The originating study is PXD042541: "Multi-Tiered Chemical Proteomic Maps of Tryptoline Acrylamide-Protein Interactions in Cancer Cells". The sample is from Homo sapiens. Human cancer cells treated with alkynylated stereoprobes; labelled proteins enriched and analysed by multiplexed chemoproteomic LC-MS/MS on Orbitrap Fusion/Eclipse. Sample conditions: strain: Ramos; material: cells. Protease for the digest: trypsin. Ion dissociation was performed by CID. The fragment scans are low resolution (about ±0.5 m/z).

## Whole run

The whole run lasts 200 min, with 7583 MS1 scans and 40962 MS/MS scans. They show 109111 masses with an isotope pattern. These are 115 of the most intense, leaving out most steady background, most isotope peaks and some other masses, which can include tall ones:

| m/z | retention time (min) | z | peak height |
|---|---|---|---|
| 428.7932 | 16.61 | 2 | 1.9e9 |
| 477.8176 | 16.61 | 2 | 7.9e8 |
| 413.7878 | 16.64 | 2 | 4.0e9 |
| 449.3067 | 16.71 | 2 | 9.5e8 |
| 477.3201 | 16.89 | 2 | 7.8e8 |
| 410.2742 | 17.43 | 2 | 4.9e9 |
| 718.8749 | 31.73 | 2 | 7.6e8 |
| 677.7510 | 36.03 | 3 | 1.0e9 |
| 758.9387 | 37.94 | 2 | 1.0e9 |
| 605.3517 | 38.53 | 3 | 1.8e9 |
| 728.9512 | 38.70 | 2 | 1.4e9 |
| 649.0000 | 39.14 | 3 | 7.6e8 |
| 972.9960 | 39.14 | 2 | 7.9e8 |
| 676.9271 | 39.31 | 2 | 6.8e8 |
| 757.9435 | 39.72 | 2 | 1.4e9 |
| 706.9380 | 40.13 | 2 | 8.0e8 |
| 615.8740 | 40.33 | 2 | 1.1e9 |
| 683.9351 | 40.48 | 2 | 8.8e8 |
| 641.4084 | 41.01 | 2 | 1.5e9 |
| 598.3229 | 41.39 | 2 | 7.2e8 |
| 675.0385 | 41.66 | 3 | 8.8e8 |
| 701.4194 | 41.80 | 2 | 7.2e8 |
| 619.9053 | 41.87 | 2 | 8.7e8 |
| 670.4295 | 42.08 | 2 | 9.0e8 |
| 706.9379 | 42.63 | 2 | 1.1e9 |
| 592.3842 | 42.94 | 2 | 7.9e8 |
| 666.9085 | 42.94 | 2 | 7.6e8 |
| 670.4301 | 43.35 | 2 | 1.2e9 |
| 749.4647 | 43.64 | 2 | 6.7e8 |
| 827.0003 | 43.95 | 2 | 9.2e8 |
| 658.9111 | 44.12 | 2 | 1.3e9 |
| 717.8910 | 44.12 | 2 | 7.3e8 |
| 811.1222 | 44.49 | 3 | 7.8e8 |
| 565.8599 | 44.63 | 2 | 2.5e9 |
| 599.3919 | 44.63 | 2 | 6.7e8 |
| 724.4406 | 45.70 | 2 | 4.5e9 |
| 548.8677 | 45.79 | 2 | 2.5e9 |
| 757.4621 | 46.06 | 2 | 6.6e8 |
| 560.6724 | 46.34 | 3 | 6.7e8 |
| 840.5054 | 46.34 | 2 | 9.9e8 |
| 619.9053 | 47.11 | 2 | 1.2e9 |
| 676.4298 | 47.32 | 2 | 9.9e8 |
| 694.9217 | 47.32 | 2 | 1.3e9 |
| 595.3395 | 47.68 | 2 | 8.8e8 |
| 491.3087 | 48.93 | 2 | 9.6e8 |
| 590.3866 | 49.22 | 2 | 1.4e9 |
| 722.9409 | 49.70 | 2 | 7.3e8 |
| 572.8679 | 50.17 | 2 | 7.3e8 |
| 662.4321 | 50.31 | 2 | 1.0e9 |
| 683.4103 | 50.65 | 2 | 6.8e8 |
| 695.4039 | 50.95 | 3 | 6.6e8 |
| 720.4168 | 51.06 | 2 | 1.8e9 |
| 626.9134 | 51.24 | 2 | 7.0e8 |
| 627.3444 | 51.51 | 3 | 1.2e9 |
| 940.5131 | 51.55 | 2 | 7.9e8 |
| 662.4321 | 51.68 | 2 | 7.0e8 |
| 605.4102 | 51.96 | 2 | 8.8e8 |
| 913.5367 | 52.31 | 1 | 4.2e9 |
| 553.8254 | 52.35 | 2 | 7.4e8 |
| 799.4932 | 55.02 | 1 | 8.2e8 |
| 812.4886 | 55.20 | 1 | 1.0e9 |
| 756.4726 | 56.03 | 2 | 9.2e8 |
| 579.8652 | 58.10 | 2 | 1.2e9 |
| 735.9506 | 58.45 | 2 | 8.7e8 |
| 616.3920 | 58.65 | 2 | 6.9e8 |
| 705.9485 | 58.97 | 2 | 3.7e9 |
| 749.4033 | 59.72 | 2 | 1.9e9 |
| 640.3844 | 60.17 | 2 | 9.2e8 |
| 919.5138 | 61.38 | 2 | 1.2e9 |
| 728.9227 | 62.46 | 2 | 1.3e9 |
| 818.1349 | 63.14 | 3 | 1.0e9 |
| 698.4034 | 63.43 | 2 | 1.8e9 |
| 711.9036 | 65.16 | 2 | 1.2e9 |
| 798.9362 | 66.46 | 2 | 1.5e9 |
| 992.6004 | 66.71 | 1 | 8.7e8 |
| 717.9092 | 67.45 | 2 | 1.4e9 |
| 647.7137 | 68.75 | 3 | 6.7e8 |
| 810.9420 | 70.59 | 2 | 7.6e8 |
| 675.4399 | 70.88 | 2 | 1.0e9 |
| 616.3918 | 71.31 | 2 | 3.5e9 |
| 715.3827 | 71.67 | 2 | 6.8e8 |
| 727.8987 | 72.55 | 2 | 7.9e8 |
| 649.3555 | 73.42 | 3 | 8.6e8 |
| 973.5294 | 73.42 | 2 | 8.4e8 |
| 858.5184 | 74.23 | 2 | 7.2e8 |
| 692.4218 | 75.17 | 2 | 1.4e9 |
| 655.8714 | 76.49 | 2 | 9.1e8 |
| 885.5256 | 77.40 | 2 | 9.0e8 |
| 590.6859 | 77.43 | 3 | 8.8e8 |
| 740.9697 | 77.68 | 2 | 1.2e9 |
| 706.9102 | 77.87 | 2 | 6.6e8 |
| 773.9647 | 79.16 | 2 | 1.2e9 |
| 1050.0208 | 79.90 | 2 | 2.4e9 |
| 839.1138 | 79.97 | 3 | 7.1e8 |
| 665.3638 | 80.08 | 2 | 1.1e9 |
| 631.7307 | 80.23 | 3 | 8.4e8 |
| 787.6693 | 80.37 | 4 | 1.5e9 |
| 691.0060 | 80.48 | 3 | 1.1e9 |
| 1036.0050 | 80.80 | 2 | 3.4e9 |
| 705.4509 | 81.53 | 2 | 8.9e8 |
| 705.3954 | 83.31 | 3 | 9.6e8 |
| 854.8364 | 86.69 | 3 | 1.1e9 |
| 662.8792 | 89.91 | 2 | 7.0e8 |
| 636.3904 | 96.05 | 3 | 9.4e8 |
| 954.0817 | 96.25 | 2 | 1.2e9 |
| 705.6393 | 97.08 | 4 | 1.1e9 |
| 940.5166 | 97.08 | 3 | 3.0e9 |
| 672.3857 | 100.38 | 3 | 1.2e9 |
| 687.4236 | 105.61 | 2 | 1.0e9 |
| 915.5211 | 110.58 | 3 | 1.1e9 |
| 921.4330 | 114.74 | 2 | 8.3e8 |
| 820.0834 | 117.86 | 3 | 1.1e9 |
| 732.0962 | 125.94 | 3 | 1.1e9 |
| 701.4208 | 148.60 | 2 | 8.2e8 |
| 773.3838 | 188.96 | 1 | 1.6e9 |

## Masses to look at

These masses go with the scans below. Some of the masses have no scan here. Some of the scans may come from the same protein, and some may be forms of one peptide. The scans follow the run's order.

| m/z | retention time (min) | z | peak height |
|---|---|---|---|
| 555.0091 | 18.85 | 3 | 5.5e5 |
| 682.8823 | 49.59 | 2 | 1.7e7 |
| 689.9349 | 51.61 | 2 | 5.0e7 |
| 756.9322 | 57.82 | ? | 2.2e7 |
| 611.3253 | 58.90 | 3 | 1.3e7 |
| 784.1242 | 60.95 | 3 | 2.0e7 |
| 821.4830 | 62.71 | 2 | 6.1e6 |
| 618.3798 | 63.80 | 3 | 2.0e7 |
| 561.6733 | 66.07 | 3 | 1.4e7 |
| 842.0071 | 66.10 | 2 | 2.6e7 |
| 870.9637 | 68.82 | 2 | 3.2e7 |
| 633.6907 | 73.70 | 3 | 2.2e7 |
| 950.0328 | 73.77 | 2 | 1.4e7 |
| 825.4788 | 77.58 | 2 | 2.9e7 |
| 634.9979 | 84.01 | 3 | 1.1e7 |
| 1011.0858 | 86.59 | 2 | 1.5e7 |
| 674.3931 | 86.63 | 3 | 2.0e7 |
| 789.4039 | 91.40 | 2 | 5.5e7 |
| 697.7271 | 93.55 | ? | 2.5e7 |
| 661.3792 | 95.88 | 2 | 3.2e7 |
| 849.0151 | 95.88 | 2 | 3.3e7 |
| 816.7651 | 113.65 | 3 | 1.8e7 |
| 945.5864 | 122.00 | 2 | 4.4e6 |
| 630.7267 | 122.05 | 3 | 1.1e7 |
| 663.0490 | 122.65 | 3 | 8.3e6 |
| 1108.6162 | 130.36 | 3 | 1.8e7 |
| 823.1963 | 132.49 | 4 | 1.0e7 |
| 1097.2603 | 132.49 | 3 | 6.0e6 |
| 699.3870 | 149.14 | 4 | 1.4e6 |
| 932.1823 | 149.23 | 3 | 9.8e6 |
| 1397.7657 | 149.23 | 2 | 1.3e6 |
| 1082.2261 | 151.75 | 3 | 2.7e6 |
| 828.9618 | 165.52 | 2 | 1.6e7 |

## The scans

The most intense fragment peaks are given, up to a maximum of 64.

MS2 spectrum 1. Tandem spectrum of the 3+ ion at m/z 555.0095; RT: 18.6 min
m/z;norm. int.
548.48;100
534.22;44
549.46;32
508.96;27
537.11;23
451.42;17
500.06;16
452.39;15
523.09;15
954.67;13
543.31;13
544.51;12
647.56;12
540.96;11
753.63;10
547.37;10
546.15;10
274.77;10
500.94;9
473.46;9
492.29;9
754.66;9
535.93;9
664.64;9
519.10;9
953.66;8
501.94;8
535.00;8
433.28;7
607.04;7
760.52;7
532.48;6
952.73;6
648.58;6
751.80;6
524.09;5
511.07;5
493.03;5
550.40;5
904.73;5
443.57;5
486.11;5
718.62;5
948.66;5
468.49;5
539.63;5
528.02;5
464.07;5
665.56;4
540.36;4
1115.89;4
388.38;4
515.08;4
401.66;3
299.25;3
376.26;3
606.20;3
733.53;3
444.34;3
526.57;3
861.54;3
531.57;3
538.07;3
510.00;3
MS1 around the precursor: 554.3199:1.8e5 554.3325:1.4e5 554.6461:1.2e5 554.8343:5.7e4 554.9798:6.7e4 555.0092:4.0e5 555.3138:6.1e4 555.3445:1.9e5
Peak assignments: 451.42 (y(1)+ +K[TMTpro]), 548.48 (y(2)+ +P), 274.77 (y(2)++), 718.62 (y(4)+ +GL), 508.96 (y(7)++ +PNS), 532.48 (b(2)+ +VK[TMTpro]), 647.56 (b(3)+ +D), 473.46 (b(6)++ +PNS), 1115.89 (b(8)+ +GL), 607.04 (b(9)++ +P), 500.06 (y(7)-H2O++), 549.46 (y(2)+ isotope), 648.58 (b(3)+ isotope)
Likeliest peptide: VK[TMTpro]DPNSGLPK[TMTpro] (fairly high)
Source protein: Drebrin-like protein (DBNL, Q9UJU6)

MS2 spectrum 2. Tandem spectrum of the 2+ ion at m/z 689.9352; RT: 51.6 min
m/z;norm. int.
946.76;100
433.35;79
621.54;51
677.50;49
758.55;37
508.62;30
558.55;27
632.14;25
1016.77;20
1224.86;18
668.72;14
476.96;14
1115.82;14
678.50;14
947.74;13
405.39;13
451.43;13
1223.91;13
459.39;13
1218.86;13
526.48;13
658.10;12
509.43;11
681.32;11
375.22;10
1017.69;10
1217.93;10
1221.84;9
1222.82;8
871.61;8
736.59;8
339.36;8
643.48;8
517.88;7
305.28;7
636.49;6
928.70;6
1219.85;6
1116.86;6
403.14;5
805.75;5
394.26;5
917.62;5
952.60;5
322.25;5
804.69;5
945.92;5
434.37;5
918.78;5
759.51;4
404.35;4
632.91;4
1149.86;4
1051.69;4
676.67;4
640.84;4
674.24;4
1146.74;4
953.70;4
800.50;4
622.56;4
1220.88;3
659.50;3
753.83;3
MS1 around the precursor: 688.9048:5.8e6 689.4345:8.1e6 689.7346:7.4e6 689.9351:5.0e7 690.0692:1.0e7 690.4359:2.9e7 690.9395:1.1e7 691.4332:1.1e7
Peak assignments: 451.43 (y(1)+ +K[TMTpro]), 508.62 (y(2)+ +G), 621.54 (y(3)+ +L), 736.59 (y(4)+ +D), 946.76 (y(6)+ +PL), 433.35 (b(1)+ +[TMTpro]-Q), 643.48 (b(3)+ +PL), 758.55 (b(4)+ +D), 871.61 (b(5)+ +L), 405.39 (a(1)+), 681.32 (precursor-H2O++), 509.43 (y(2)+ isotope), 622.56 (y(3)+ isotope), 759.51 (b(4)+ isotope), 947.74 (y(6)+ isotope)
Likeliest peptide: [TMTpro]-QPLDLGK[TMTpro] (high)
Source protein: Regulator of G-protein signaling 14 (RGS14, O43566)

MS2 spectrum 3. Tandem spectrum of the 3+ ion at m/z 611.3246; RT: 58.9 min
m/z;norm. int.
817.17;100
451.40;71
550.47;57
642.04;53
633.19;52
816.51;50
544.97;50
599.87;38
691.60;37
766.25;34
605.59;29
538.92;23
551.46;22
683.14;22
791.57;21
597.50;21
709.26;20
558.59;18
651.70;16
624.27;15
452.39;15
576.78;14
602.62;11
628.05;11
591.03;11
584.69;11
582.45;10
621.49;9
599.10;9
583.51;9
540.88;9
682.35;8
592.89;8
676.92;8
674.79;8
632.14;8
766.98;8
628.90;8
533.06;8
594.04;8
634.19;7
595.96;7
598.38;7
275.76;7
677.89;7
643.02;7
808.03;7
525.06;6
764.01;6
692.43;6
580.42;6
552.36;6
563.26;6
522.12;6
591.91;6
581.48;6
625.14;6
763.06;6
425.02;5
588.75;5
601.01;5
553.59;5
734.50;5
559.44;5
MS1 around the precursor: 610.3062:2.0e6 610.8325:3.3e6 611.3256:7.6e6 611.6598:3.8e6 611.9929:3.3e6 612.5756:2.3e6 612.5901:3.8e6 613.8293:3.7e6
Peak assignments: 451.40 (y(1)+ +K[TMTpro]), 550.47 (y(2)+ +V), 621.49 (y(3)+ +A), 734.50 (y(4)+ +L), 558.59 (y(7)++ +EDH), 651.70 (y(8)++ +W), 709.26 (y(9)++ +D), 766.25 (y(10)++ +N), 816.51 (y(11)++ +T), 544.97 (y(11)+++), 582.45 (y(12)+++ +L), 642.04 (b(11)++), 691.60 (b(12)++ +V), 540.88 (b(9)-H2O++), 597.50 (b(10)-H2O++), 682.35 (b(12)-H2O++), 605.59 (precursor-H2O+++), 452.39 (y(1)+ isotope), 551.46 (y(2)+ isotope)
Likeliest peptide: SLTNDWEDHLAVK[TMTpro] (high)
Source protein: Heat shock protein HSP 90-beta (HSP90AB1, P08238) (or a close relative)

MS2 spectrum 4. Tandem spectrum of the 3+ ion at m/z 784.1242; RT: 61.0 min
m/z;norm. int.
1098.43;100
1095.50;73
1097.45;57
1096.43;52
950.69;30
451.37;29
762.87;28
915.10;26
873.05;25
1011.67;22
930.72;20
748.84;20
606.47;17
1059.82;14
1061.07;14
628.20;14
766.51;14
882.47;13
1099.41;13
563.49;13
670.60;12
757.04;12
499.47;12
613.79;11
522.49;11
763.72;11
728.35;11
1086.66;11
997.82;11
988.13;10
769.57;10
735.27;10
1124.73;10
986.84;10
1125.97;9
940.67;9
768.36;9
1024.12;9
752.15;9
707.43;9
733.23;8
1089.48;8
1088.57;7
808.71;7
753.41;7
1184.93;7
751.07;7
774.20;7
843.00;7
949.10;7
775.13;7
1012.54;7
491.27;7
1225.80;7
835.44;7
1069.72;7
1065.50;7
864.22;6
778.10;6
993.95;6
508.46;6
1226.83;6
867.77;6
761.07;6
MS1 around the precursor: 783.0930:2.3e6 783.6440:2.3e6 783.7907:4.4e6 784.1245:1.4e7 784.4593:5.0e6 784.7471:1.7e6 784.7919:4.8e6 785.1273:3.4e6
Peak assignments: 451.37 (y(1)+ +K[TMTpro]), 940.67 (y(3)+ +GK[TMTpro]), 997.82 (y(4)+ +G), 499.47 (y(4)++), 670.60 (y(8)++), 735.27 (y(9)++ +E), 873.05 (y(11)++ +YI), 930.72 (y(12)++ +D), 988.13 (y(13)++ +D), 491.27 (b(2)+ +[TMTpro]-AD), 606.47 (b(3)+ +D), 769.57 (b(4)+ +Y), 882.47 (b(5)+ +I), 1011.67 (b(6)+ +E), 1124.73 (b(7)+ +I), 1225.80 (b(8)+ +T), 950.69 (b(13)++), 864.22 (y(11)-H2O++), 613.79 (b(8)++ or y(7)++), 1012.54 (b(6)+ isotope)
Likeliest peptide: [TMTpro]-ADDYIEITGAGGK[TMTpro]K[TMTpro] (high)
Source protein: Deoxynucleoside triphosphate triphosphohydrolase SAMHD1 (SAMHD1, Q9Y3Z3)

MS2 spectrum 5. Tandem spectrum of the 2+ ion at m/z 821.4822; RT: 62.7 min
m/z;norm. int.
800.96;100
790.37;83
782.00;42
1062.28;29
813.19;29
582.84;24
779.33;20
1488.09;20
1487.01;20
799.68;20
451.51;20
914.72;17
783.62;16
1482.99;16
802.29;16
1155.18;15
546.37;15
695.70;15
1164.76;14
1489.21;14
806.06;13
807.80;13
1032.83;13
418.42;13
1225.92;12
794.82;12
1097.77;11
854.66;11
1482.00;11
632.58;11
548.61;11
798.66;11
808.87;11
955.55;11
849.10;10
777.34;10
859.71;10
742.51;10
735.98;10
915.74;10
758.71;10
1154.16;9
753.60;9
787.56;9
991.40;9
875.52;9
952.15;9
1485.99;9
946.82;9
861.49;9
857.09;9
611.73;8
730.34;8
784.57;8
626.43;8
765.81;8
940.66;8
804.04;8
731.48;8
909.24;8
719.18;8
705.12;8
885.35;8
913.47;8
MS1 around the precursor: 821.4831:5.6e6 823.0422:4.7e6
Peak assignments: 451.51 (y(1)+ +K[TMTpro]), 783.62 (y(4)+ +ATC[Carbamidomethyl]), 418.42 (b(1)+ +[TMTpro]-L), 546.37 (b(2)+ +Q), 859.71 (b(5)+ +ALE), 784.57 (y(4)+ isotope)
Likeliest peptide: [TMTpro]-LQALEATC[Carbamidomethyl]K[TMTpro] (fairly high)
Source protein: Protein BANP (BANP, Q8N9N5)

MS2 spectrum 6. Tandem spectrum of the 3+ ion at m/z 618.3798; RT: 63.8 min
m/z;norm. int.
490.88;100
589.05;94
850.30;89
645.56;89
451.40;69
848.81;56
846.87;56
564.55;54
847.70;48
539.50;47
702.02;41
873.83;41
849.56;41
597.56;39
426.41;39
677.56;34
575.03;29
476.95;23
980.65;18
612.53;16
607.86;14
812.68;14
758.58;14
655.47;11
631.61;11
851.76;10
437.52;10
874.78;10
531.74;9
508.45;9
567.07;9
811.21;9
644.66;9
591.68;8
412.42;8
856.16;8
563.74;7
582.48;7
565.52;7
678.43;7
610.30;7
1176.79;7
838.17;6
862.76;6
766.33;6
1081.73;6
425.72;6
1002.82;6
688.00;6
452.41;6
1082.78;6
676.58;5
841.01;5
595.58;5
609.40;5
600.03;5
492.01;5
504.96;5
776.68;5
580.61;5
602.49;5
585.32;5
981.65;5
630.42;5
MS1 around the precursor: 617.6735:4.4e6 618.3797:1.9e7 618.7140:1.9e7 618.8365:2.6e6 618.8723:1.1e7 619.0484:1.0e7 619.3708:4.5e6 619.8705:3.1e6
Peak assignments: 451.40 (y(1)+ +K[TMTpro]), 564.55 (y(2)+ +L), 677.56 (y(3)+ +L), 776.68 (y(4)+ +V), 873.83 (y(5)+ +P), 437.52 (y(5)++), 1002.82 (y(6)+ +E), 426.41 (b(5)++), 980.65 (b(6)+ +E), 490.88 (b(6)++), 539.50 (b(7)++ +P), 1176.79 (b(8)+ +V), 589.05 (b(8)++), 645.56 (b(9)++ +L), 702.02 (b(10)++ +L), 758.58 (y(4)-H2O+), 688.00 (y(10)-H2O++), 612.53 (precursor-H2O+++), 452.41 (y(1)+ isotope), 565.52 (y(2)+ isotope), 678.43 (y(3)+ isotope), 874.78 (y(5)+ isotope), 981.65 (b(6)+ isotope)
Likeliest peptide: [TMTpro]-RGGFEEPVLLK[TMTpro] (high)
Source protein: Deoxynucleoside triphosphate triphosphohydrolase SAMHD1 (SAMHD1, Q9Y3Z3)

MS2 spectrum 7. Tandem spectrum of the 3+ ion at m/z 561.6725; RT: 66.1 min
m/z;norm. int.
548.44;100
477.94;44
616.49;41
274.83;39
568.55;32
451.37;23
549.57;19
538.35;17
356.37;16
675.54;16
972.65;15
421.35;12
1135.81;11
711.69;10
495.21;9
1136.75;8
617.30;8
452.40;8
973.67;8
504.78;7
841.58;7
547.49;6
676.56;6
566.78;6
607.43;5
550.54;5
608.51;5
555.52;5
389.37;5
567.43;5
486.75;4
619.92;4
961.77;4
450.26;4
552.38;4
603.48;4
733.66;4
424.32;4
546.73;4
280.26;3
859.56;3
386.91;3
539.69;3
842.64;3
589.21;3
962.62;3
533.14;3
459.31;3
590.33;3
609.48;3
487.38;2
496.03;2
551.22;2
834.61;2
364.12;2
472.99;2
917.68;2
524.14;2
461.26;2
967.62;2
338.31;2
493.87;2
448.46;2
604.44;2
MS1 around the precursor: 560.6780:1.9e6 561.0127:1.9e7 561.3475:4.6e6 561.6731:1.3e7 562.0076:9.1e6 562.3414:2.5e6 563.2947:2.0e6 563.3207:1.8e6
Peak assignments: 451.37 (y(1)+ +K[TMTpro]), 548.44 (y(2)+ +P), 274.83 (y(2)++), 711.69 (y(3)+ +Y), 356.37 (y(3)++), 675.54 (b(3)+ +[TMTpro]-QIE), 386.91 (b(4)++ +P), 859.56 (b(5)+ +S), 972.65 (b(6)+ +L), 1135.81 (b(7)+ +Y), 568.55 (b(7)++), 841.58 (b(5)-H2O+), 421.35 (b(5)-H2O++), 477.94 (b(6)-H2O++), 452.40 (y(1)+ isotope), 549.57 (y(2)+ isotope), 676.56 (b(3)+ isotope), 842.64 (b(5)-H2O+ isotope), 973.67 (b(6)+ isotope), 1136.75 (b(7)+ isotope)
Likeliest peptide: [TMTpro]-QIEPSLYPK[TMTpro] (high)
Source protein: RNA polymerase II-associated protein 3 (RPAP3, Q9H6T3)

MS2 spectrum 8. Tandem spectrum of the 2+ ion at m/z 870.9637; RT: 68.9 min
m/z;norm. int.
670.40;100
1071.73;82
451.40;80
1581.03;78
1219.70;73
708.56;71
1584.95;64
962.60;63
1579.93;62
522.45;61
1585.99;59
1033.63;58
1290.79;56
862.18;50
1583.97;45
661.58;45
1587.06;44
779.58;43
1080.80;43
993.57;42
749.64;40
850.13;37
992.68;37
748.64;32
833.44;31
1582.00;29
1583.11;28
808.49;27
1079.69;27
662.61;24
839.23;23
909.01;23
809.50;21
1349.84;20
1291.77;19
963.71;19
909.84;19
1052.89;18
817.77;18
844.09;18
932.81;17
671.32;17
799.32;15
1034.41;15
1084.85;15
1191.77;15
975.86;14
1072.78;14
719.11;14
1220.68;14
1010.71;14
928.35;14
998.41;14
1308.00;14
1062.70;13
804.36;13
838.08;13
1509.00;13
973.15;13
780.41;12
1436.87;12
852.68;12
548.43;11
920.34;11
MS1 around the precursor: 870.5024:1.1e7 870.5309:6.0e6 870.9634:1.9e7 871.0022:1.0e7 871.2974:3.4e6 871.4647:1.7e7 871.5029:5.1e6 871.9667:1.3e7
Peak assignments: 451.40 (y(1)+ +K[TMTpro]), 522.45 (y(2)+ +A), 708.56 (y(3)+ +W), 779.58 (y(4)+ +A), 1071.73 (y(6)+ +YE), 1349.84 (y(8)+ +YD), 670.40 (b(3)+ +[TMTpro]-SYD), 833.44 (b(4)+ +Y), 962.60 (b(5)+ +E), 1033.63 (b(6)+ +A), 1219.70 (b(7)+ +W), 1290.79 (b(8)+ +A), 862.18 (precursor-H2O++), 671.32 (b(3)+ isotope), 780.41 (y(4)+ isotope), 963.71 (b(5)+ isotope), 1072.78 (y(6)+ isotope), 1220.68 (b(7)+ isotope), 1291.77 (b(8)+ isotope)
Likeliest peptide: [TMTpro]-SYDYEAWAK[TMTpro] (high)
Source protein: RNA polymerase II-associated protein 3 (RPAP3, Q9H6T3)

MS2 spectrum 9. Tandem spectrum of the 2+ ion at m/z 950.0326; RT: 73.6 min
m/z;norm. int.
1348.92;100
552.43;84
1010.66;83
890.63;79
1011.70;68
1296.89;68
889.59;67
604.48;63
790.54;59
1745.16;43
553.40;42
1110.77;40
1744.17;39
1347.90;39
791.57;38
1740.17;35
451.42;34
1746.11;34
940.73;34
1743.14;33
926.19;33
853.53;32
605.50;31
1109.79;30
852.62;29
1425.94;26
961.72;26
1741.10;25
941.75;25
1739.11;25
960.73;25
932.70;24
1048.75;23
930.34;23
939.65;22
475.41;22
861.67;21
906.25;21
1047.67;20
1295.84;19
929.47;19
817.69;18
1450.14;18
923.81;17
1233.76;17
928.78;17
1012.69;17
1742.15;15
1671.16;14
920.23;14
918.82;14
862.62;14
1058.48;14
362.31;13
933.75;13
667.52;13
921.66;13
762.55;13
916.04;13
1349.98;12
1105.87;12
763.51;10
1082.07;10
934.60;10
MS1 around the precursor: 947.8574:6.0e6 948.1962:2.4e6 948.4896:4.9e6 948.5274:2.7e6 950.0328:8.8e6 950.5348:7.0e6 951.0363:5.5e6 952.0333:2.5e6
Peak assignments: 451.42 (y(1)+ +K[TMTpro]), 552.43 (y(2)+ +T), 667.52 (y(3)+ +D), 852.62 (y(5)+ +GQ), 939.65 (y(6)+ +S), 1010.66 (y(7)+ +A), 1109.79 (y(8)+ +V), 1295.84 (y(9)+ +W), 362.31 (b(1)+ +[TMTpro]-G), 475.41 (b(2)+ +L), 604.48 (b(3)+ +E), 790.54 (b(4)+ +W), 889.59 (b(5)+ +V), 960.73 (b(6)+ +A), 1047.67 (b(7)+ +S), 1347.90 (b(10)+ +GQD), 921.66 (y(6)-H2O+), 762.55 (a(4)+), 861.67 (a(5)+), 932.70 (a(6)+), 940.73 (precursor-H2O++), 553.40 (y(2)+ isotope), 605.50 (b(3)+ isotope), 791.57 (b(4)+ isotope), 1011.70 (y(7)+ isotope)
Likeliest peptide: [TMTpro]-GLEWVASGQDTK[TMTpro] (high)
Source protein: Fanconi anemia group G protein (FANCG, O15287)

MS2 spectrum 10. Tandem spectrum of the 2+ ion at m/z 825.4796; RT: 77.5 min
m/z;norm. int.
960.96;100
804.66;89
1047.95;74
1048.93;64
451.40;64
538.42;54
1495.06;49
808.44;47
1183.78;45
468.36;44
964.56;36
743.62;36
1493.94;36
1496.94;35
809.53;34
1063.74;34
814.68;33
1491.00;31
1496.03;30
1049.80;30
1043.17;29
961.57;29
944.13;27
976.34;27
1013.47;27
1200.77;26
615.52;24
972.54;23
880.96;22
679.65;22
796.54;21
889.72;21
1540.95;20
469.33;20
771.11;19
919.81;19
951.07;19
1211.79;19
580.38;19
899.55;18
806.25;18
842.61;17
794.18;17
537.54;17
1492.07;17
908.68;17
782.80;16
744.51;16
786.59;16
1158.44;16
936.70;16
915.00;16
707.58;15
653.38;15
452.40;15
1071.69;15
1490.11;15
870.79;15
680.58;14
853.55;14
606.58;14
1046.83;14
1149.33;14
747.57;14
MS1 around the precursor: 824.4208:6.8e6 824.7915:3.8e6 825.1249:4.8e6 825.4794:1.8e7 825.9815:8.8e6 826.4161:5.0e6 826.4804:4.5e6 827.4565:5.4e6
Peak assignments: 451.40 (y(1)+ +K[TMTpro]), 580.38 (y(2)+ +E), 679.65 (y(3)+ +V), 808.44 (y(4)+ +E), 468.36 (b(1)+ +[TMTpro]-Y), 615.52 (b(2)+ +F), 743.62 (b(3)+ +Q), 842.61 (b(4)+ +V), 452.40 (y(1)+ isotope), 744.51 (b(3)+ isotope)
Likeliest peptide: [TMTpro]-YFQVEVEK[TMTpro] (fairly high)
Source protein: Serine protease FAM111A (FAM111A, Q96PZ2)

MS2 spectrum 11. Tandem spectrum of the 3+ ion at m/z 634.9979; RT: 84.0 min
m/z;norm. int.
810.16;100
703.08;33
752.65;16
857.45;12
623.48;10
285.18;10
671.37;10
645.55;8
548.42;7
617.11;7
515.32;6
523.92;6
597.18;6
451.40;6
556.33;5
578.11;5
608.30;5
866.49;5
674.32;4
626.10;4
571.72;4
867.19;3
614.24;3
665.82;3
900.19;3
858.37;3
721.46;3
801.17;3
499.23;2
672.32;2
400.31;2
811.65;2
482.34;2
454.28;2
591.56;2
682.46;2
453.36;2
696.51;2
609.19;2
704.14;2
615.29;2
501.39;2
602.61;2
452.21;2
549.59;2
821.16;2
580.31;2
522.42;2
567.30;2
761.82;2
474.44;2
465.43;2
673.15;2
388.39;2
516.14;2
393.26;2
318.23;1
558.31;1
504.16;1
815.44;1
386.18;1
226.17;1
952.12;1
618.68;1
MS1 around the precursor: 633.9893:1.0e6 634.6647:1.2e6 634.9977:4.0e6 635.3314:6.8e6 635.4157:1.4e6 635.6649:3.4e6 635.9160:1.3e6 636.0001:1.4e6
Peak assignments: 556.33 (y(4)+), 671.37 (y(5)+ +D), 857.45 (y(6)+ +W), 645.55 (y(7)++ +K[TMTpro]), 703.08 (y(8)++ +D), 752.65 (y(9)++ +V), 810.16 (y(10)++ +D), 866.49 (y(11)++ +I), 285.18 (b(3)+ +NGI), 400.31 (b(4)+ +D), 499.23 (b(5)+ +V), 614.24 (b(6)+ +D), 523.92 (b(7)++ +K[TMTpro]), 617.11 (b(8)++ +W), 674.32 (b(9)++ +D), 482.34 (b(5)-NH3+), 672.32 (y(5)+ isotope), 858.37 (y(6)+ isotope)
Likeliest peptide: NGIDVDK[TMTpro]WDYFAR (high)
Source protein: Deoxynucleoside triphosphate triphosphohydrolase SAMHD1 (SAMHD1, Q9Y3Z3)

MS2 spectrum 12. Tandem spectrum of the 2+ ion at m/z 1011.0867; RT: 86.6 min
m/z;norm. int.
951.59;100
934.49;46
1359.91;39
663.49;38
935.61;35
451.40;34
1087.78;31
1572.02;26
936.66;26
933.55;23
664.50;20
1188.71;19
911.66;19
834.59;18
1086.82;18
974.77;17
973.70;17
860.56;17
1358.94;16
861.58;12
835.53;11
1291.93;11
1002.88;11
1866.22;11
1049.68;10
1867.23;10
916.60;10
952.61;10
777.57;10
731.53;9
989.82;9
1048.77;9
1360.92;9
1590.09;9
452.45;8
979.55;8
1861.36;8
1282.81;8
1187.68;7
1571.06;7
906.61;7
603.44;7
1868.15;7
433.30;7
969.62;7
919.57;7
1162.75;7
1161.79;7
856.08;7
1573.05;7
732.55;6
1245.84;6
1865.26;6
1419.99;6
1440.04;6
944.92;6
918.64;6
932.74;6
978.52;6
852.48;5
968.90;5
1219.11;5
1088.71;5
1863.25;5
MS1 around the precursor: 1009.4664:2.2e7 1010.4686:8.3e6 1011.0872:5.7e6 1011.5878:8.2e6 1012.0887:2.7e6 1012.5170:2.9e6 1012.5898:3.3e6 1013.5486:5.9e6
Peak assignments: 451.40 (y(1)+ +K[TMTpro]), 663.49 (y(3)+ +PD), 777.57 (y(4)+ +N), 834.59 (y(5)+ +G), 935.61 (y(6)+ +T), 1048.77 (y(7)+ +I), 1161.79 (y(8)+ +L), 433.30 (b(1)+ +[TMTpro]-Q), 603.44 (b(3)+ +GL), 731.53 (b(4)+ +Q), 860.56 (b(5)+ +E), 973.70 (b(6)+ +L), 1086.82 (b(7)+ +I), 1187.68 (b(8)+ +T), 1358.94 (b(10)+ +GN), 918.64 (y(6)-NH3+), 1572.02 (y(12)-NH3+), 452.45 (y(1)+ isotope), 664.50 (y(3)+ isotope), 835.53 (y(5)+ isotope), 861.58 (b(5)+ isotope), 936.66 (y(6)+ isotope), 1573.05 (y(12)-NH3+ isotope)
Likeliest peptide: [TMTpro]-QGLQELITGNPDK[TMTpro] (high)
Source protein: Fanconi anemia group G protein (FANCG, O15287)

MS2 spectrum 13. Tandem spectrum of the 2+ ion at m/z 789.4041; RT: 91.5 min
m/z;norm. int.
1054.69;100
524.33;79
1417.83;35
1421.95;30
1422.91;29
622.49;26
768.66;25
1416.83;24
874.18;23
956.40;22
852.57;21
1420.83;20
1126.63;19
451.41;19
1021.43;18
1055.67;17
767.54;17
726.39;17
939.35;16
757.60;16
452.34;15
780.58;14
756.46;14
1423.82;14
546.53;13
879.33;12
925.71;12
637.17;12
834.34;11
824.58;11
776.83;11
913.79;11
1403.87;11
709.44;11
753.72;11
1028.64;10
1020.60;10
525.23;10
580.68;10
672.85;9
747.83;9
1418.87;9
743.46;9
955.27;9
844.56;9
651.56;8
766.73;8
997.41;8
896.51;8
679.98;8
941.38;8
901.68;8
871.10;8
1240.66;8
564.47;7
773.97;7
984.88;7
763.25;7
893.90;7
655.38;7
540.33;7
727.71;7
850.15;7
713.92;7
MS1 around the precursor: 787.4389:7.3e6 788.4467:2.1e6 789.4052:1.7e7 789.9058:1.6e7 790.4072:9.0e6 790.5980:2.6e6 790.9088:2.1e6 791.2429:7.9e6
Peak assignments: 524.33 (y(3)+ +WYR), 726.39 (y(5)+ +SD), 956.40 (y(7)+ +TE), 1126.63 (y(9)+ +GI), 452.34 (b(1)+ +[TMTpro]-F), 622.49 (b(3)+ +GI), 852.57 (b(5)+ +TE), 1054.69 (b(7)+ +SD), 1240.66 (b(8)+ +W), 1403.87 (b(9)+ +Y), 824.58 (a(5)+), 780.58 (precursor-H2O++), 525.23 (y(3)+ isotope), 1055.67 (b(7)+ isotope)
Likeliest peptide: [TMTpro]-FGITESDWYR (high)
Source protein: Protein BANP (BANP, Q8N9N5)

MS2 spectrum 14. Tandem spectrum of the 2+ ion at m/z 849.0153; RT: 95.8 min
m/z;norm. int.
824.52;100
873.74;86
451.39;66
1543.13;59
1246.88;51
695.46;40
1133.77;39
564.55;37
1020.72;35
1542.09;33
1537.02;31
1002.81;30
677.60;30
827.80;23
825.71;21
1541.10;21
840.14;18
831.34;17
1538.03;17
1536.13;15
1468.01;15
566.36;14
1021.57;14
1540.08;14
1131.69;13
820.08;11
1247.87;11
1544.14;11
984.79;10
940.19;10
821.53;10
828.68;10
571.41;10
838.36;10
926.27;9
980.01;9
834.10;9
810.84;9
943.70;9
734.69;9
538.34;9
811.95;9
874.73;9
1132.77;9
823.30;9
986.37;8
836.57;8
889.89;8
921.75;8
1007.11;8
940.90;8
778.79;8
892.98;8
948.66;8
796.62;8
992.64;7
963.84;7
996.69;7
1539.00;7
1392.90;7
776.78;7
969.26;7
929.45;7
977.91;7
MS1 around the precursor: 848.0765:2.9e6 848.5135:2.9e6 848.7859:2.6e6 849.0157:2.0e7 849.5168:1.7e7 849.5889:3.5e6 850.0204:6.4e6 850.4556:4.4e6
Compared with scan 6, the neutral mass is about 156.10 Da lighter. Shared peaks include scan 6's y(1)+, y(2)+, y(3)+, y(4)+, y(5)+ and y(6)+. Shifted by that mass: scan 6's b(6)+ to 824.52 (b(5)+ here), b(8)+ to 1020.72 (b(7)+ here).
Peak assignments: 451.39 (y(1)+ +K[TMTpro]), 564.55 (y(2)+ +L), 677.60 (y(3)+ +L), 776.78 (y(4)+ +V), 873.74 (y(5)+ +P), 1002.81 (y(6)+ +E), 1131.69 (y(7)+ +E), 566.36 (b(3)+ +[TMTpro]-GGF), 695.46 (b(4)+ +E), 824.52 (b(5)+ +E), 921.75 (b(6)+ +P), 1020.72 (b(7)+ +V), 1133.77 (b(8)+ +L), 1246.88 (b(9)+ +L), 984.79 (y(6)-H2O+), 538.34 (a(3)+), 796.62 (a(5)+), 992.64 (a(7)+), 840.14 (precursor-H2O++), 825.71 (b(5)+ isotope), 874.73 (y(5)+ isotope), 1021.57 (b(7)+ isotope), 1132.77 (y(7)+ isotope), 1247.87 (b(9)+ isotope)
Likeliest peptide: [TMTpro]-GGFEEPVLLK[TMTpro] (high)
Source protein: Deoxynucleoside triphosphate triphosphohydrolase SAMHD1 (SAMHD1, Q9Y3Z3)

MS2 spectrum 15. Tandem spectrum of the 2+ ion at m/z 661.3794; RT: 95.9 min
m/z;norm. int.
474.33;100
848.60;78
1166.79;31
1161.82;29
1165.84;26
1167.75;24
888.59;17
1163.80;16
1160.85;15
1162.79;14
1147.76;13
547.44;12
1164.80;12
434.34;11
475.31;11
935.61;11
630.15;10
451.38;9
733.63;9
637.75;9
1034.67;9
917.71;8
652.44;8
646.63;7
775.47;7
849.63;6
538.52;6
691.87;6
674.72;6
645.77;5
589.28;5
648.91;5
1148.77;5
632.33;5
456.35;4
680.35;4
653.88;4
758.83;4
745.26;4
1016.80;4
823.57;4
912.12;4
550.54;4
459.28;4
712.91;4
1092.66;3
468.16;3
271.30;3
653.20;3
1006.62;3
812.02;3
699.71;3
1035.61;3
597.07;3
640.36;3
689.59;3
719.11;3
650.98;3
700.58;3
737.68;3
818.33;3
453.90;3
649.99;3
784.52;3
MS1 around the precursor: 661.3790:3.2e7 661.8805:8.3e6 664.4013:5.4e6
Peak assignments: 474.33 (y(4)+), 775.47 (y(6)+ +WD), 888.59 (y(7)+ +L), 434.34 (b(1)+ +[TMTpro]-E), 547.44 (b(2)+ +L), 733.63 (b(3)+ +W), 848.60 (b(4)+ +D), 935.61 (b(5)+ +S), 1034.67 (b(6)+ +V), 1147.76 (b(7)+ +L), 271.30 (y(2)-NH3+), 456.35 (y(4)-H2O+), 917.71 (b(5)-H2O+), 1006.62 (a(6)+), 652.44 (precursor-H2O++), 475.31 (y(4)+ isotope), 849.63 (b(4)+ isotope), 1035.61 (b(6)+ isotope), 1148.77 (b(7)+ isotope)
Likeliest peptide: [TMTpro]-ELWDSVLR (high)
Source protein: Fanconi anemia group G protein (FANCG, O15287)

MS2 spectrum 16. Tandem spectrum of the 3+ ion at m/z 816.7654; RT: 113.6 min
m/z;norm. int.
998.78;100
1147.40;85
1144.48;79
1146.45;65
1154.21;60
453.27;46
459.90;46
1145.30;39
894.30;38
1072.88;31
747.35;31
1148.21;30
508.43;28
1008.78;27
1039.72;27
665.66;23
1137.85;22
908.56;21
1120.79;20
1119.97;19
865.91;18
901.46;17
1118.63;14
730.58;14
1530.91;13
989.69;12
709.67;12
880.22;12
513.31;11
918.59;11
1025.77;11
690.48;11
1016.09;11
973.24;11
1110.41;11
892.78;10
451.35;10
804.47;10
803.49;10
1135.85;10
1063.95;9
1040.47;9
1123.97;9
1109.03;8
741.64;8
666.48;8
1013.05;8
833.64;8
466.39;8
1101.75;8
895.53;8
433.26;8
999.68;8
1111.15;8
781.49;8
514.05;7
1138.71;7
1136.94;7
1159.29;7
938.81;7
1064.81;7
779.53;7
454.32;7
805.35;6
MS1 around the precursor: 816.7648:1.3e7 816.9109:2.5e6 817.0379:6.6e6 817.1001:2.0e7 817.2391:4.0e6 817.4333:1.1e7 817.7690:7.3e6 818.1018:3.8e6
Peak assignments: 453.27 (y(3)+ +MFR), 918.59 (y(7)+), 459.90 (y(7)++), 730.58 (y(12)++), 880.22 (y(15)++ +LGE), 973.24 (y(16)++ +W), 1008.78 (y(17)++ +A), 433.26 (b(1)+ +[TMTpro]-Q), 690.48 (b(3)+ +AW), 1530.91 (b(11)+), 892.78 (b(13)++ +PR), 998.78 (b(15)++ +PD), 1137.85 (b(17)++ +MF), 804.47 (y(6)-NH3+), 901.46 (y(7)-NH3+), 803.49 (b(4)+ or y(6)-H2O+), 989.69 (b(6)+ or b(15)-H2O++), 1118.63 (y(9)+ or b(7)+), 454.32 (y(3)+ isotope), 805.35 (y(6)-NH3+ isotope)
Likeliest peptide: [TMTpro]-QAWLGEEVLAEPRPDMFR (high)
Source protein: Regulator of G-protein signaling 14 (RGS14, O43566)

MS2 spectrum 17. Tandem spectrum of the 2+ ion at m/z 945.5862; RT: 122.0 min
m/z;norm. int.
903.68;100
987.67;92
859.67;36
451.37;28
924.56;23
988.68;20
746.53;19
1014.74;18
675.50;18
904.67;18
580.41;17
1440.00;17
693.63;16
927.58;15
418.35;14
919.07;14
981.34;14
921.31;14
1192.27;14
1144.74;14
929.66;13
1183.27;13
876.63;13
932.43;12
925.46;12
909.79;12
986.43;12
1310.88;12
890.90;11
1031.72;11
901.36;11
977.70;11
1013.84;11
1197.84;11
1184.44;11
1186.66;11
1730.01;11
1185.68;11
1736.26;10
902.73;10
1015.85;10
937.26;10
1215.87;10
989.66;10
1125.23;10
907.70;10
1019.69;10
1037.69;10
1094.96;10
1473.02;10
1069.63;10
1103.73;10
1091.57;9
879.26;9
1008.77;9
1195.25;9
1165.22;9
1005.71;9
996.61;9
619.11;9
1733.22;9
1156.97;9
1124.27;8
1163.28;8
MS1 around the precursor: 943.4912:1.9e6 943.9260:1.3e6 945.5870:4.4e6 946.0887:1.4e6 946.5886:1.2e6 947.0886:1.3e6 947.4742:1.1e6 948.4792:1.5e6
Peak assignments: 451.37 (y(1)+ +K[TMTpro]), 580.41 (y(2)+ +E), 693.63 (y(3)+ +L), 903.68 (y(5)+ +PI), 1031.72 (y(6)+ +Q), 1144.74 (y(7)+ +L), 1215.87 (y(8)+ +A), 1473.02 (y(10)+ +QE), 418.35 (b(1)+ +[TMTpro]-L), 675.50 (b(3)+ +QE), 746.53 (b(4)+ +A), 859.67 (b(5)+ +L), 987.67 (b(6)+ +Q), 1197.84 (b(8)+ +PI), 1310.88 (b(9)+ +L), 1440.00 (b(10)+ +E), 1014.74 (y(6)-NH3+), 904.67 (y(5)+ isotope), 988.68 (b(6)+ isotope), 1015.85 (y(6)-NH3+ isotope)
Likeliest peptide: [TMTpro]-LQEALQPILEK[TMTpro] (high)
Source protein: Regulator of G-protein signaling 14 (RGS14, O43566)

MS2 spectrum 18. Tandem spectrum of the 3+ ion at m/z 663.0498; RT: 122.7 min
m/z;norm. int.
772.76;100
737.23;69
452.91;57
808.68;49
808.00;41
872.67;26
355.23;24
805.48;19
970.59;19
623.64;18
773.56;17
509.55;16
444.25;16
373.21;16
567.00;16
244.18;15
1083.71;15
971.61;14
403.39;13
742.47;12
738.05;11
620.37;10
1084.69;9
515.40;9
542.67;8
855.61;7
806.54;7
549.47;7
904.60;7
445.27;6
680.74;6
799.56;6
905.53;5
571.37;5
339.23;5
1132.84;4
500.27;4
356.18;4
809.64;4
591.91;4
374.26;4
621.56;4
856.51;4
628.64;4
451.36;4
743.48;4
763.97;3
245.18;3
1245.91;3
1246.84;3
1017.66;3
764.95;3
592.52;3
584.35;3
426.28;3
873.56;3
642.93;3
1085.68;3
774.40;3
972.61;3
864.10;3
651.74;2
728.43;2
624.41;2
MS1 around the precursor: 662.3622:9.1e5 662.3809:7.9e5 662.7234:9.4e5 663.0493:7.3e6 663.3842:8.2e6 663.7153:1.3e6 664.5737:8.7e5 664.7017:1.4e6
Peak assignments: none made
Likeliest peptide: unidentified

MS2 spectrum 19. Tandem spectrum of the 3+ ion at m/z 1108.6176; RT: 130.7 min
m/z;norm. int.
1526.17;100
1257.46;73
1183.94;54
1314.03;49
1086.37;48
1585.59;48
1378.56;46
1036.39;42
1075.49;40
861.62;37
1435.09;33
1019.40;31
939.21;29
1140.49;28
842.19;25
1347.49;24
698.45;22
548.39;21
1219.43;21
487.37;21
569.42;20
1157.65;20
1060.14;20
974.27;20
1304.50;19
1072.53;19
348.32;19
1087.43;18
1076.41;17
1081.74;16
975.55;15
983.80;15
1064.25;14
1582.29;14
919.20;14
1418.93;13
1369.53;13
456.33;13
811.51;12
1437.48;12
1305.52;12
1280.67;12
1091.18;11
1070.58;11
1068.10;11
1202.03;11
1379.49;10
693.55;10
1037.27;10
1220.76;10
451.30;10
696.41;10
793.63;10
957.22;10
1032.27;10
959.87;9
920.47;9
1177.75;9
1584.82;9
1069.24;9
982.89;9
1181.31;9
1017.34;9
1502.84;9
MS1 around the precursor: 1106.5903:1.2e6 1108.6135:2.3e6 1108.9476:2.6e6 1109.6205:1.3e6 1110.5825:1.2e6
Peak assignments: 451.30 (y(1)+ +K[TMTpro]), 861.62 (y(6)++), 983.80 (y(8)++ +ED), 1019.40 (y(9)++ +A), 1075.49 (y(10)++ +L), 1140.49 (y(11)++ +E), 1183.94 (y(12)++ +S), 1257.46 (y(13)++ +F), 1314.03 (y(14)++ +L), 1378.56 (y(15)++ +E), 1435.09 (y(16)++ +L), 957.22 (y(16)+++), 456.33 (b(1)+ +[TMTpro]-C[Trioxidation]), 569.42 (b(2)+ +L), 698.45 (b(3)+ +E), 811.51 (b(4)+ +L), 1437.48 (b(16)++), 919.20 (y(7)++ or y(15)+++)
Likeliest peptide: [TMTpro]-C[Trioxidation]LELFSELAEDK[TMTpro]ENYK[TMTpro]K[TMTpro] (fairly high)
Source protein: Heat shock protein HSP 90-beta (HSP90AB1, P08238)

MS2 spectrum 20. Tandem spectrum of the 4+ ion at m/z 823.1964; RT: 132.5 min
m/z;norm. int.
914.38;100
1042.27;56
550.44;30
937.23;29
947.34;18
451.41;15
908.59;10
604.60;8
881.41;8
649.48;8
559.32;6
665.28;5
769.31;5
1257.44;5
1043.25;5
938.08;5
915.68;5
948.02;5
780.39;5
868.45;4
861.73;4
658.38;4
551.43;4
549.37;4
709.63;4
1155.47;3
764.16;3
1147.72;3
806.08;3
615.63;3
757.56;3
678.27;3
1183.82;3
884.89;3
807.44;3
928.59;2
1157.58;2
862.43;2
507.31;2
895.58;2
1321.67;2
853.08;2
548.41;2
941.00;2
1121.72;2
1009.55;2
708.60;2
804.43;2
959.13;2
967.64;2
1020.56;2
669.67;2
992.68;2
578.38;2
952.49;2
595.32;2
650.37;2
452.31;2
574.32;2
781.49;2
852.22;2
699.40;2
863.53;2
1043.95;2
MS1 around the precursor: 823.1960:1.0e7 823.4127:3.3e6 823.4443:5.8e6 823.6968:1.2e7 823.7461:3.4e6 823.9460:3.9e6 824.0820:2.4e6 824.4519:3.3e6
Peak assignments: 451.41 (y(1)+ +K[TMTpro]), 550.44 (y(2)+ +V), 649.48 (y(3)+ +V), 937.23 (b(14)++), 1042.27 (b(16)++ +PL), 1183.82 (b(19)++ +PEG), 1257.44 (b(20)++ +F), 914.38 (b(22)+++ +QV), 604.60 (y(8)++ or b(3)+), 452.31 (y(1)+ isotope), 551.43 (y(2)+ isotope), 650.37 (y(3)+ isotope)
Likeliest peptide: [TMTpro]-EGLAESEPMIC[Carbamidomethyl]HTLPLPEGFQVVK[TMTpro] (high)
Source protein: Transcriptional repressor CTCF (CTCF, P49711)

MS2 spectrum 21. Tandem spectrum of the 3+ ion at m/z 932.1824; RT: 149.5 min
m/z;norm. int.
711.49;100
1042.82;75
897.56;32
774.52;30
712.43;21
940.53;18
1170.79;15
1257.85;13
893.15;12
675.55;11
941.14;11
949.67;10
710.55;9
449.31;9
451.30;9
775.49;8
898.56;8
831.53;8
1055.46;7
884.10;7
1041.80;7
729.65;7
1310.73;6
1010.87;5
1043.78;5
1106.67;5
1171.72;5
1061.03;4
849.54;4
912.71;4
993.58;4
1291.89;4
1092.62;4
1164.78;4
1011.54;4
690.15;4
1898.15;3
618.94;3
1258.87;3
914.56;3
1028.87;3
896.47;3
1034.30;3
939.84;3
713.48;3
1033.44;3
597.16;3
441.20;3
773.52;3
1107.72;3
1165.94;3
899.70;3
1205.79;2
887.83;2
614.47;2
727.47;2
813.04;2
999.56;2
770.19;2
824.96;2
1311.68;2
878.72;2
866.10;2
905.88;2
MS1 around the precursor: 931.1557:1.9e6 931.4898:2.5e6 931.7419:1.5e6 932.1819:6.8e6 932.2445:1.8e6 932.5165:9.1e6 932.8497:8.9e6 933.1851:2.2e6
Peak assignments: 451.30 (y(1)+ +K[TMTpro]), 614.47 (y(2)+ +Y), 711.49 (y(3)+ +P), 897.56 (y(4)+ +W), 449.31 (y(4)++), 813.04 (y(11)++), 675.55 (b(3)+ +[TMTpro]-EQI), 774.52 (b(4)+ +V), 831.53 (b(5)+ +G), 1041.80 (b(7)+ +PL), 1170.79 (b(8)+ +E), 1257.85 (b(9)+ +S), 727.47 (b(11)++ +PV), 849.54 (b(13)++ +ED), 893.15 (b(14)++ +S), 1898.15 (b(15)+ +L), 949.67 (b(15)++), 1042.82 (b(16)++ +W), 993.58 (y(5)-NH3+), 884.10 (b(14)-H2O++), 940.53 (b(15)-H2O++), 712.43 (y(3)+ isotope), 775.49 (b(4)+ isotope), 898.56 (y(4)+ isotope), 1171.72 (b(8)+ isotope), 1258.87 (b(9)+ isotope)
Likeliest peptide: [TMTpro]-EQIVGPLESPVEDSLWPYK[TMTpro] (high)
Source protein: Deoxynucleoside triphosphate triphosphohydrolase SAMHD1 (SAMHD1, Q9Y3Z3)

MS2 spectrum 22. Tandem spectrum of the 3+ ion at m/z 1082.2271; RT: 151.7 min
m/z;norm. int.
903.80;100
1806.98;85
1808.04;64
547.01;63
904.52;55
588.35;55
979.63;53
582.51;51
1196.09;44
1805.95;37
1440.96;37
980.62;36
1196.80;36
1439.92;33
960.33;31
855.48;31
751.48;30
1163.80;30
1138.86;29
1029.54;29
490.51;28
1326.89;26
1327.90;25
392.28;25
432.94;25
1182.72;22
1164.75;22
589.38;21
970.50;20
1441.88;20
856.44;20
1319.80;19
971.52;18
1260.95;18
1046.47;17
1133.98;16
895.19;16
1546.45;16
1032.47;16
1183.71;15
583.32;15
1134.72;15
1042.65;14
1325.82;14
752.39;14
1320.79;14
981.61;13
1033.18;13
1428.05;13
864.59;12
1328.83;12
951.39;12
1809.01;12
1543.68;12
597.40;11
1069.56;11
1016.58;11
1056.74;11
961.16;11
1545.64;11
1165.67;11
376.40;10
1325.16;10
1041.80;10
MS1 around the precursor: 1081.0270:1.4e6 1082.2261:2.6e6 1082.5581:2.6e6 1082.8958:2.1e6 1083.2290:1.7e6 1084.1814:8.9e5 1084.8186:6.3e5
Peak assignments: 597.40 (y(4)+), 855.48 (y(6)+ +EE), 970.50 (y(7)+ +D), 1069.56 (y(8)+ +V), 1182.72 (y(9)+ +L), 1319.80 (y(10)+ +H), 1805.95 (y(16)+), 903.80 (y(16)++), 960.33 (y(17)++ +L), 1041.80 (y(18)++ +Y), 1133.98 (y(20)++ +LA), 392.28 (b(1)+ +[TMTpro]-S), 588.35 (b(3)+ +PV), 751.48 (b(4)+ +Y), 376.40 (b(4)++), 864.59 (b(5)+ +L), 432.94 (b(5)++), 979.63 (b(6)+ +D), 490.51 (b(6)++), 547.01 (b(7)++ +L), 1163.80 (b(8)+ +A), 582.51 (b(8)++), 1326.89 (b(9)+ +Y), 1439.92 (b(10)+ +L), 1196.09 (b(20)++), 1325.16 (b(22)++ +EE), 1032.47 (b(17)++ or y(18)-H2O++), 589.38 (b(3)+ isotope), 752.39 (b(4)+ isotope), 856.44 (y(6)+ isotope), 980.62 (b(6)+ isotope), 1164.75 (b(8)+ isotope), 1183.71 (y(9)+ isotope), 1320.79 (y(10)+ isotope), 1327.90 (b(9)+ isotope), 1440.96 (b(10)+ isotope)
Likeliest peptide: [TMTpro]-SPVYLDLAYLPSGSSAHLVDEEFFQR (high)
Source protein: Microtubule-associated protein 1S (MAP1S, Q66K74)

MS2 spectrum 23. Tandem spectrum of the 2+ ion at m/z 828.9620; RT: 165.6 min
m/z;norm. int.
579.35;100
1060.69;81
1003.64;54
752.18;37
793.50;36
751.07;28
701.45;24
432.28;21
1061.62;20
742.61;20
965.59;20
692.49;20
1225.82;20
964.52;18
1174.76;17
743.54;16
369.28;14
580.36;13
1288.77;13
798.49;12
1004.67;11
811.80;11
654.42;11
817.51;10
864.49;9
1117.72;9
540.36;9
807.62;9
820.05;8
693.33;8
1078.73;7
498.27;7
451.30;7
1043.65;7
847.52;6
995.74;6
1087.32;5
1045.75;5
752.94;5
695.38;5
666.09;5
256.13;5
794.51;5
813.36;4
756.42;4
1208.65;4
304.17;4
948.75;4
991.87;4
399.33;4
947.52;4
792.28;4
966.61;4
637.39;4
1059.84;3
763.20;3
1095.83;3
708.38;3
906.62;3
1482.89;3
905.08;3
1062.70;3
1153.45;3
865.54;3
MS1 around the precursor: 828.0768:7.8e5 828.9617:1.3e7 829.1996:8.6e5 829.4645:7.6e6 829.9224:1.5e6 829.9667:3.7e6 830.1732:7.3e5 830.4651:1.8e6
Peak assignments: none made
Likeliest peptide: unknown

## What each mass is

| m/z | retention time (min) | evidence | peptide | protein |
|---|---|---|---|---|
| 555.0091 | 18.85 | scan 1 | VK[TMTpro]DPNSGLPK[TMTpro] | DBNL |
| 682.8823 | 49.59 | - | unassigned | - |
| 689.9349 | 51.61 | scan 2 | [TMTpro]-QPLDLGK[TMTpro] | RGS14 |
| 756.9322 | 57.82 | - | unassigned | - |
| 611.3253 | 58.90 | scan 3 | SLTNDWEDHLAVK[TMTpro] | HSP90AB1 (or a close relative) |
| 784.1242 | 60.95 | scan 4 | [TMTpro]-ADDYIEITGAGGK[TMTpro]K[TMTpro] | SAMHD1 |
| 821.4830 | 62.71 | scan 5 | [TMTpro]-LQALEATC[Carbamidomethyl]K[TMTpro] | BANP |
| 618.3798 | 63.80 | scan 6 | [TMTpro]-RGGFEEPVLLK[TMTpro] | SAMHD1 |
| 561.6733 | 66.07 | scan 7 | [TMTpro]-QIEPSLYPK[TMTpro] | RPAP3 |
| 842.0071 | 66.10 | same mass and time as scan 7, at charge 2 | [TMTpro]-QIEPSLYPK[TMTpro] | RPAP3 |
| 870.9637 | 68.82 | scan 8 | [TMTpro]-SYDYEAWAK[TMTpro] | RPAP3 |
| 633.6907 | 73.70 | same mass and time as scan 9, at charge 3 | [TMTpro]-GLEWVASGQDTK[TMTpro] | FANCG |
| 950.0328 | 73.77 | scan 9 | [TMTpro]-GLEWVASGQDTK[TMTpro] | FANCG |
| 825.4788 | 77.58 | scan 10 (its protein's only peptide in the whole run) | [TMTpro]-YFQVEVEK[TMTpro] | FAM111A (rests on one peptide) |
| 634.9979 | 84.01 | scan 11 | NGIDVDK[TMTpro]WDYFAR | SAMHD1 |
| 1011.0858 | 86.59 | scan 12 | [TMTpro]-QGLQELITGNPDK[TMTpro] | FANCG |
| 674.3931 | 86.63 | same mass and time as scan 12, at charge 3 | [TMTpro]-QGLQELITGNPDK[TMTpro] | FANCG |
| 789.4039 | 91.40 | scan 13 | [TMTpro]-FGITESDWYR | BANP |
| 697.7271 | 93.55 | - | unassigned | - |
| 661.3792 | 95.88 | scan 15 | [TMTpro]-ELWDSVLR | FANCG |
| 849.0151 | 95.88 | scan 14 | [TMTpro]-GGFEEPVLLK[TMTpro] | SAMHD1 |
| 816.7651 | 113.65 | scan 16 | [TMTpro]-QAWLGEEVLAEPRPDMFR | RGS14 |
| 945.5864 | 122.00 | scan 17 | [TMTpro]-LQEALQPILEK[TMTpro] | RGS14 |
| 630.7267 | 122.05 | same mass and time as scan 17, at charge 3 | [TMTpro]-LQEALQPILEK[TMTpro] | RGS14 |
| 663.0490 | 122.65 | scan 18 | unassigned | - |
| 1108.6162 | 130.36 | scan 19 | [TMTpro]-C[Trioxidation]LELFSELAEDK[TMTpro]ENYK[TMTpro]K[TMTpro] | HSP90AB1 |
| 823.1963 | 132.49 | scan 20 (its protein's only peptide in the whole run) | [TMTpro]-EGLAESEPMIC[Carbamidomethyl]HTLPLPEGFQVVK[TMTpro] | CTCF (rests on one peptide) |
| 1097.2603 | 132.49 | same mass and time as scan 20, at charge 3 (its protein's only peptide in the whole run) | [TMTpro]-EGLAESEPMIC[Carbamidomethyl]HTLPLPEGFQVVK[TMTpro] | CTCF (rests on one peptide) |
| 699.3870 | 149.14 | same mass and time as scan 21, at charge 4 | [TMTpro]-EQIVGPLESPVEDSLWPYK[TMTpro] | SAMHD1 |
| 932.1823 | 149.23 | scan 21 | [TMTpro]-EQIVGPLESPVEDSLWPYK[TMTpro] | SAMHD1 |
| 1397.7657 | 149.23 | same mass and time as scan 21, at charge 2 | [TMTpro]-EQIVGPLESPVEDSLWPYK[TMTpro] | SAMHD1 |
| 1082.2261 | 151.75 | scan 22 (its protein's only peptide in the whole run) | [TMTpro]-SPVYLDLAYLPSGSSAHLVDEEFFQR | MAP1S (rests on one peptide) |
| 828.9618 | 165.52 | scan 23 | unassigned | - |

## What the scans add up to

- Scans 2, 16 and 17: 3 peptides of Regulator of G-protein signaling 14 (RGS14, O43566). These scans cover residues 139-156, 396-406 and 423-429 of its 566 residues.
- Scans 3 and 19: 2 peptides of Heat shock protein HSP 90-beta (HSP90AB1, P08238). These scans cover residues 307-319 and 412-428 of its 724 residues. 1 of the peptides could also come from a close relative.
- Scans 4, 6, 11, 14 and 21: 5 peptides of Deoxynucleoside triphosphate triphosphohydrolase SAMHD1 (SAMHD1, Q9Y3Z3). These scans cover residues 56-66, 270-288, 306-318 and 393-406 of its 626 residues.
- Scans 5 and 13: 2 peptides of Protein BANP (BANP, Q8N9N5). These scans cover residues 67-75 and 297-306 of its 519 residues.
- Scans 7 and 8: 2 peptides of RNA polymerase II-associated protein 3 (RPAP3, Q9H6T3). These scans cover residues 87-95 and 572-580 of its 665 residues.
- Scans 9, 12 and 15: 3 peptides of Fanconi anemia group G protein (FANCG, O15287). These scans cover residues 120-127, 215-227 and 521-532 of its 622 residues.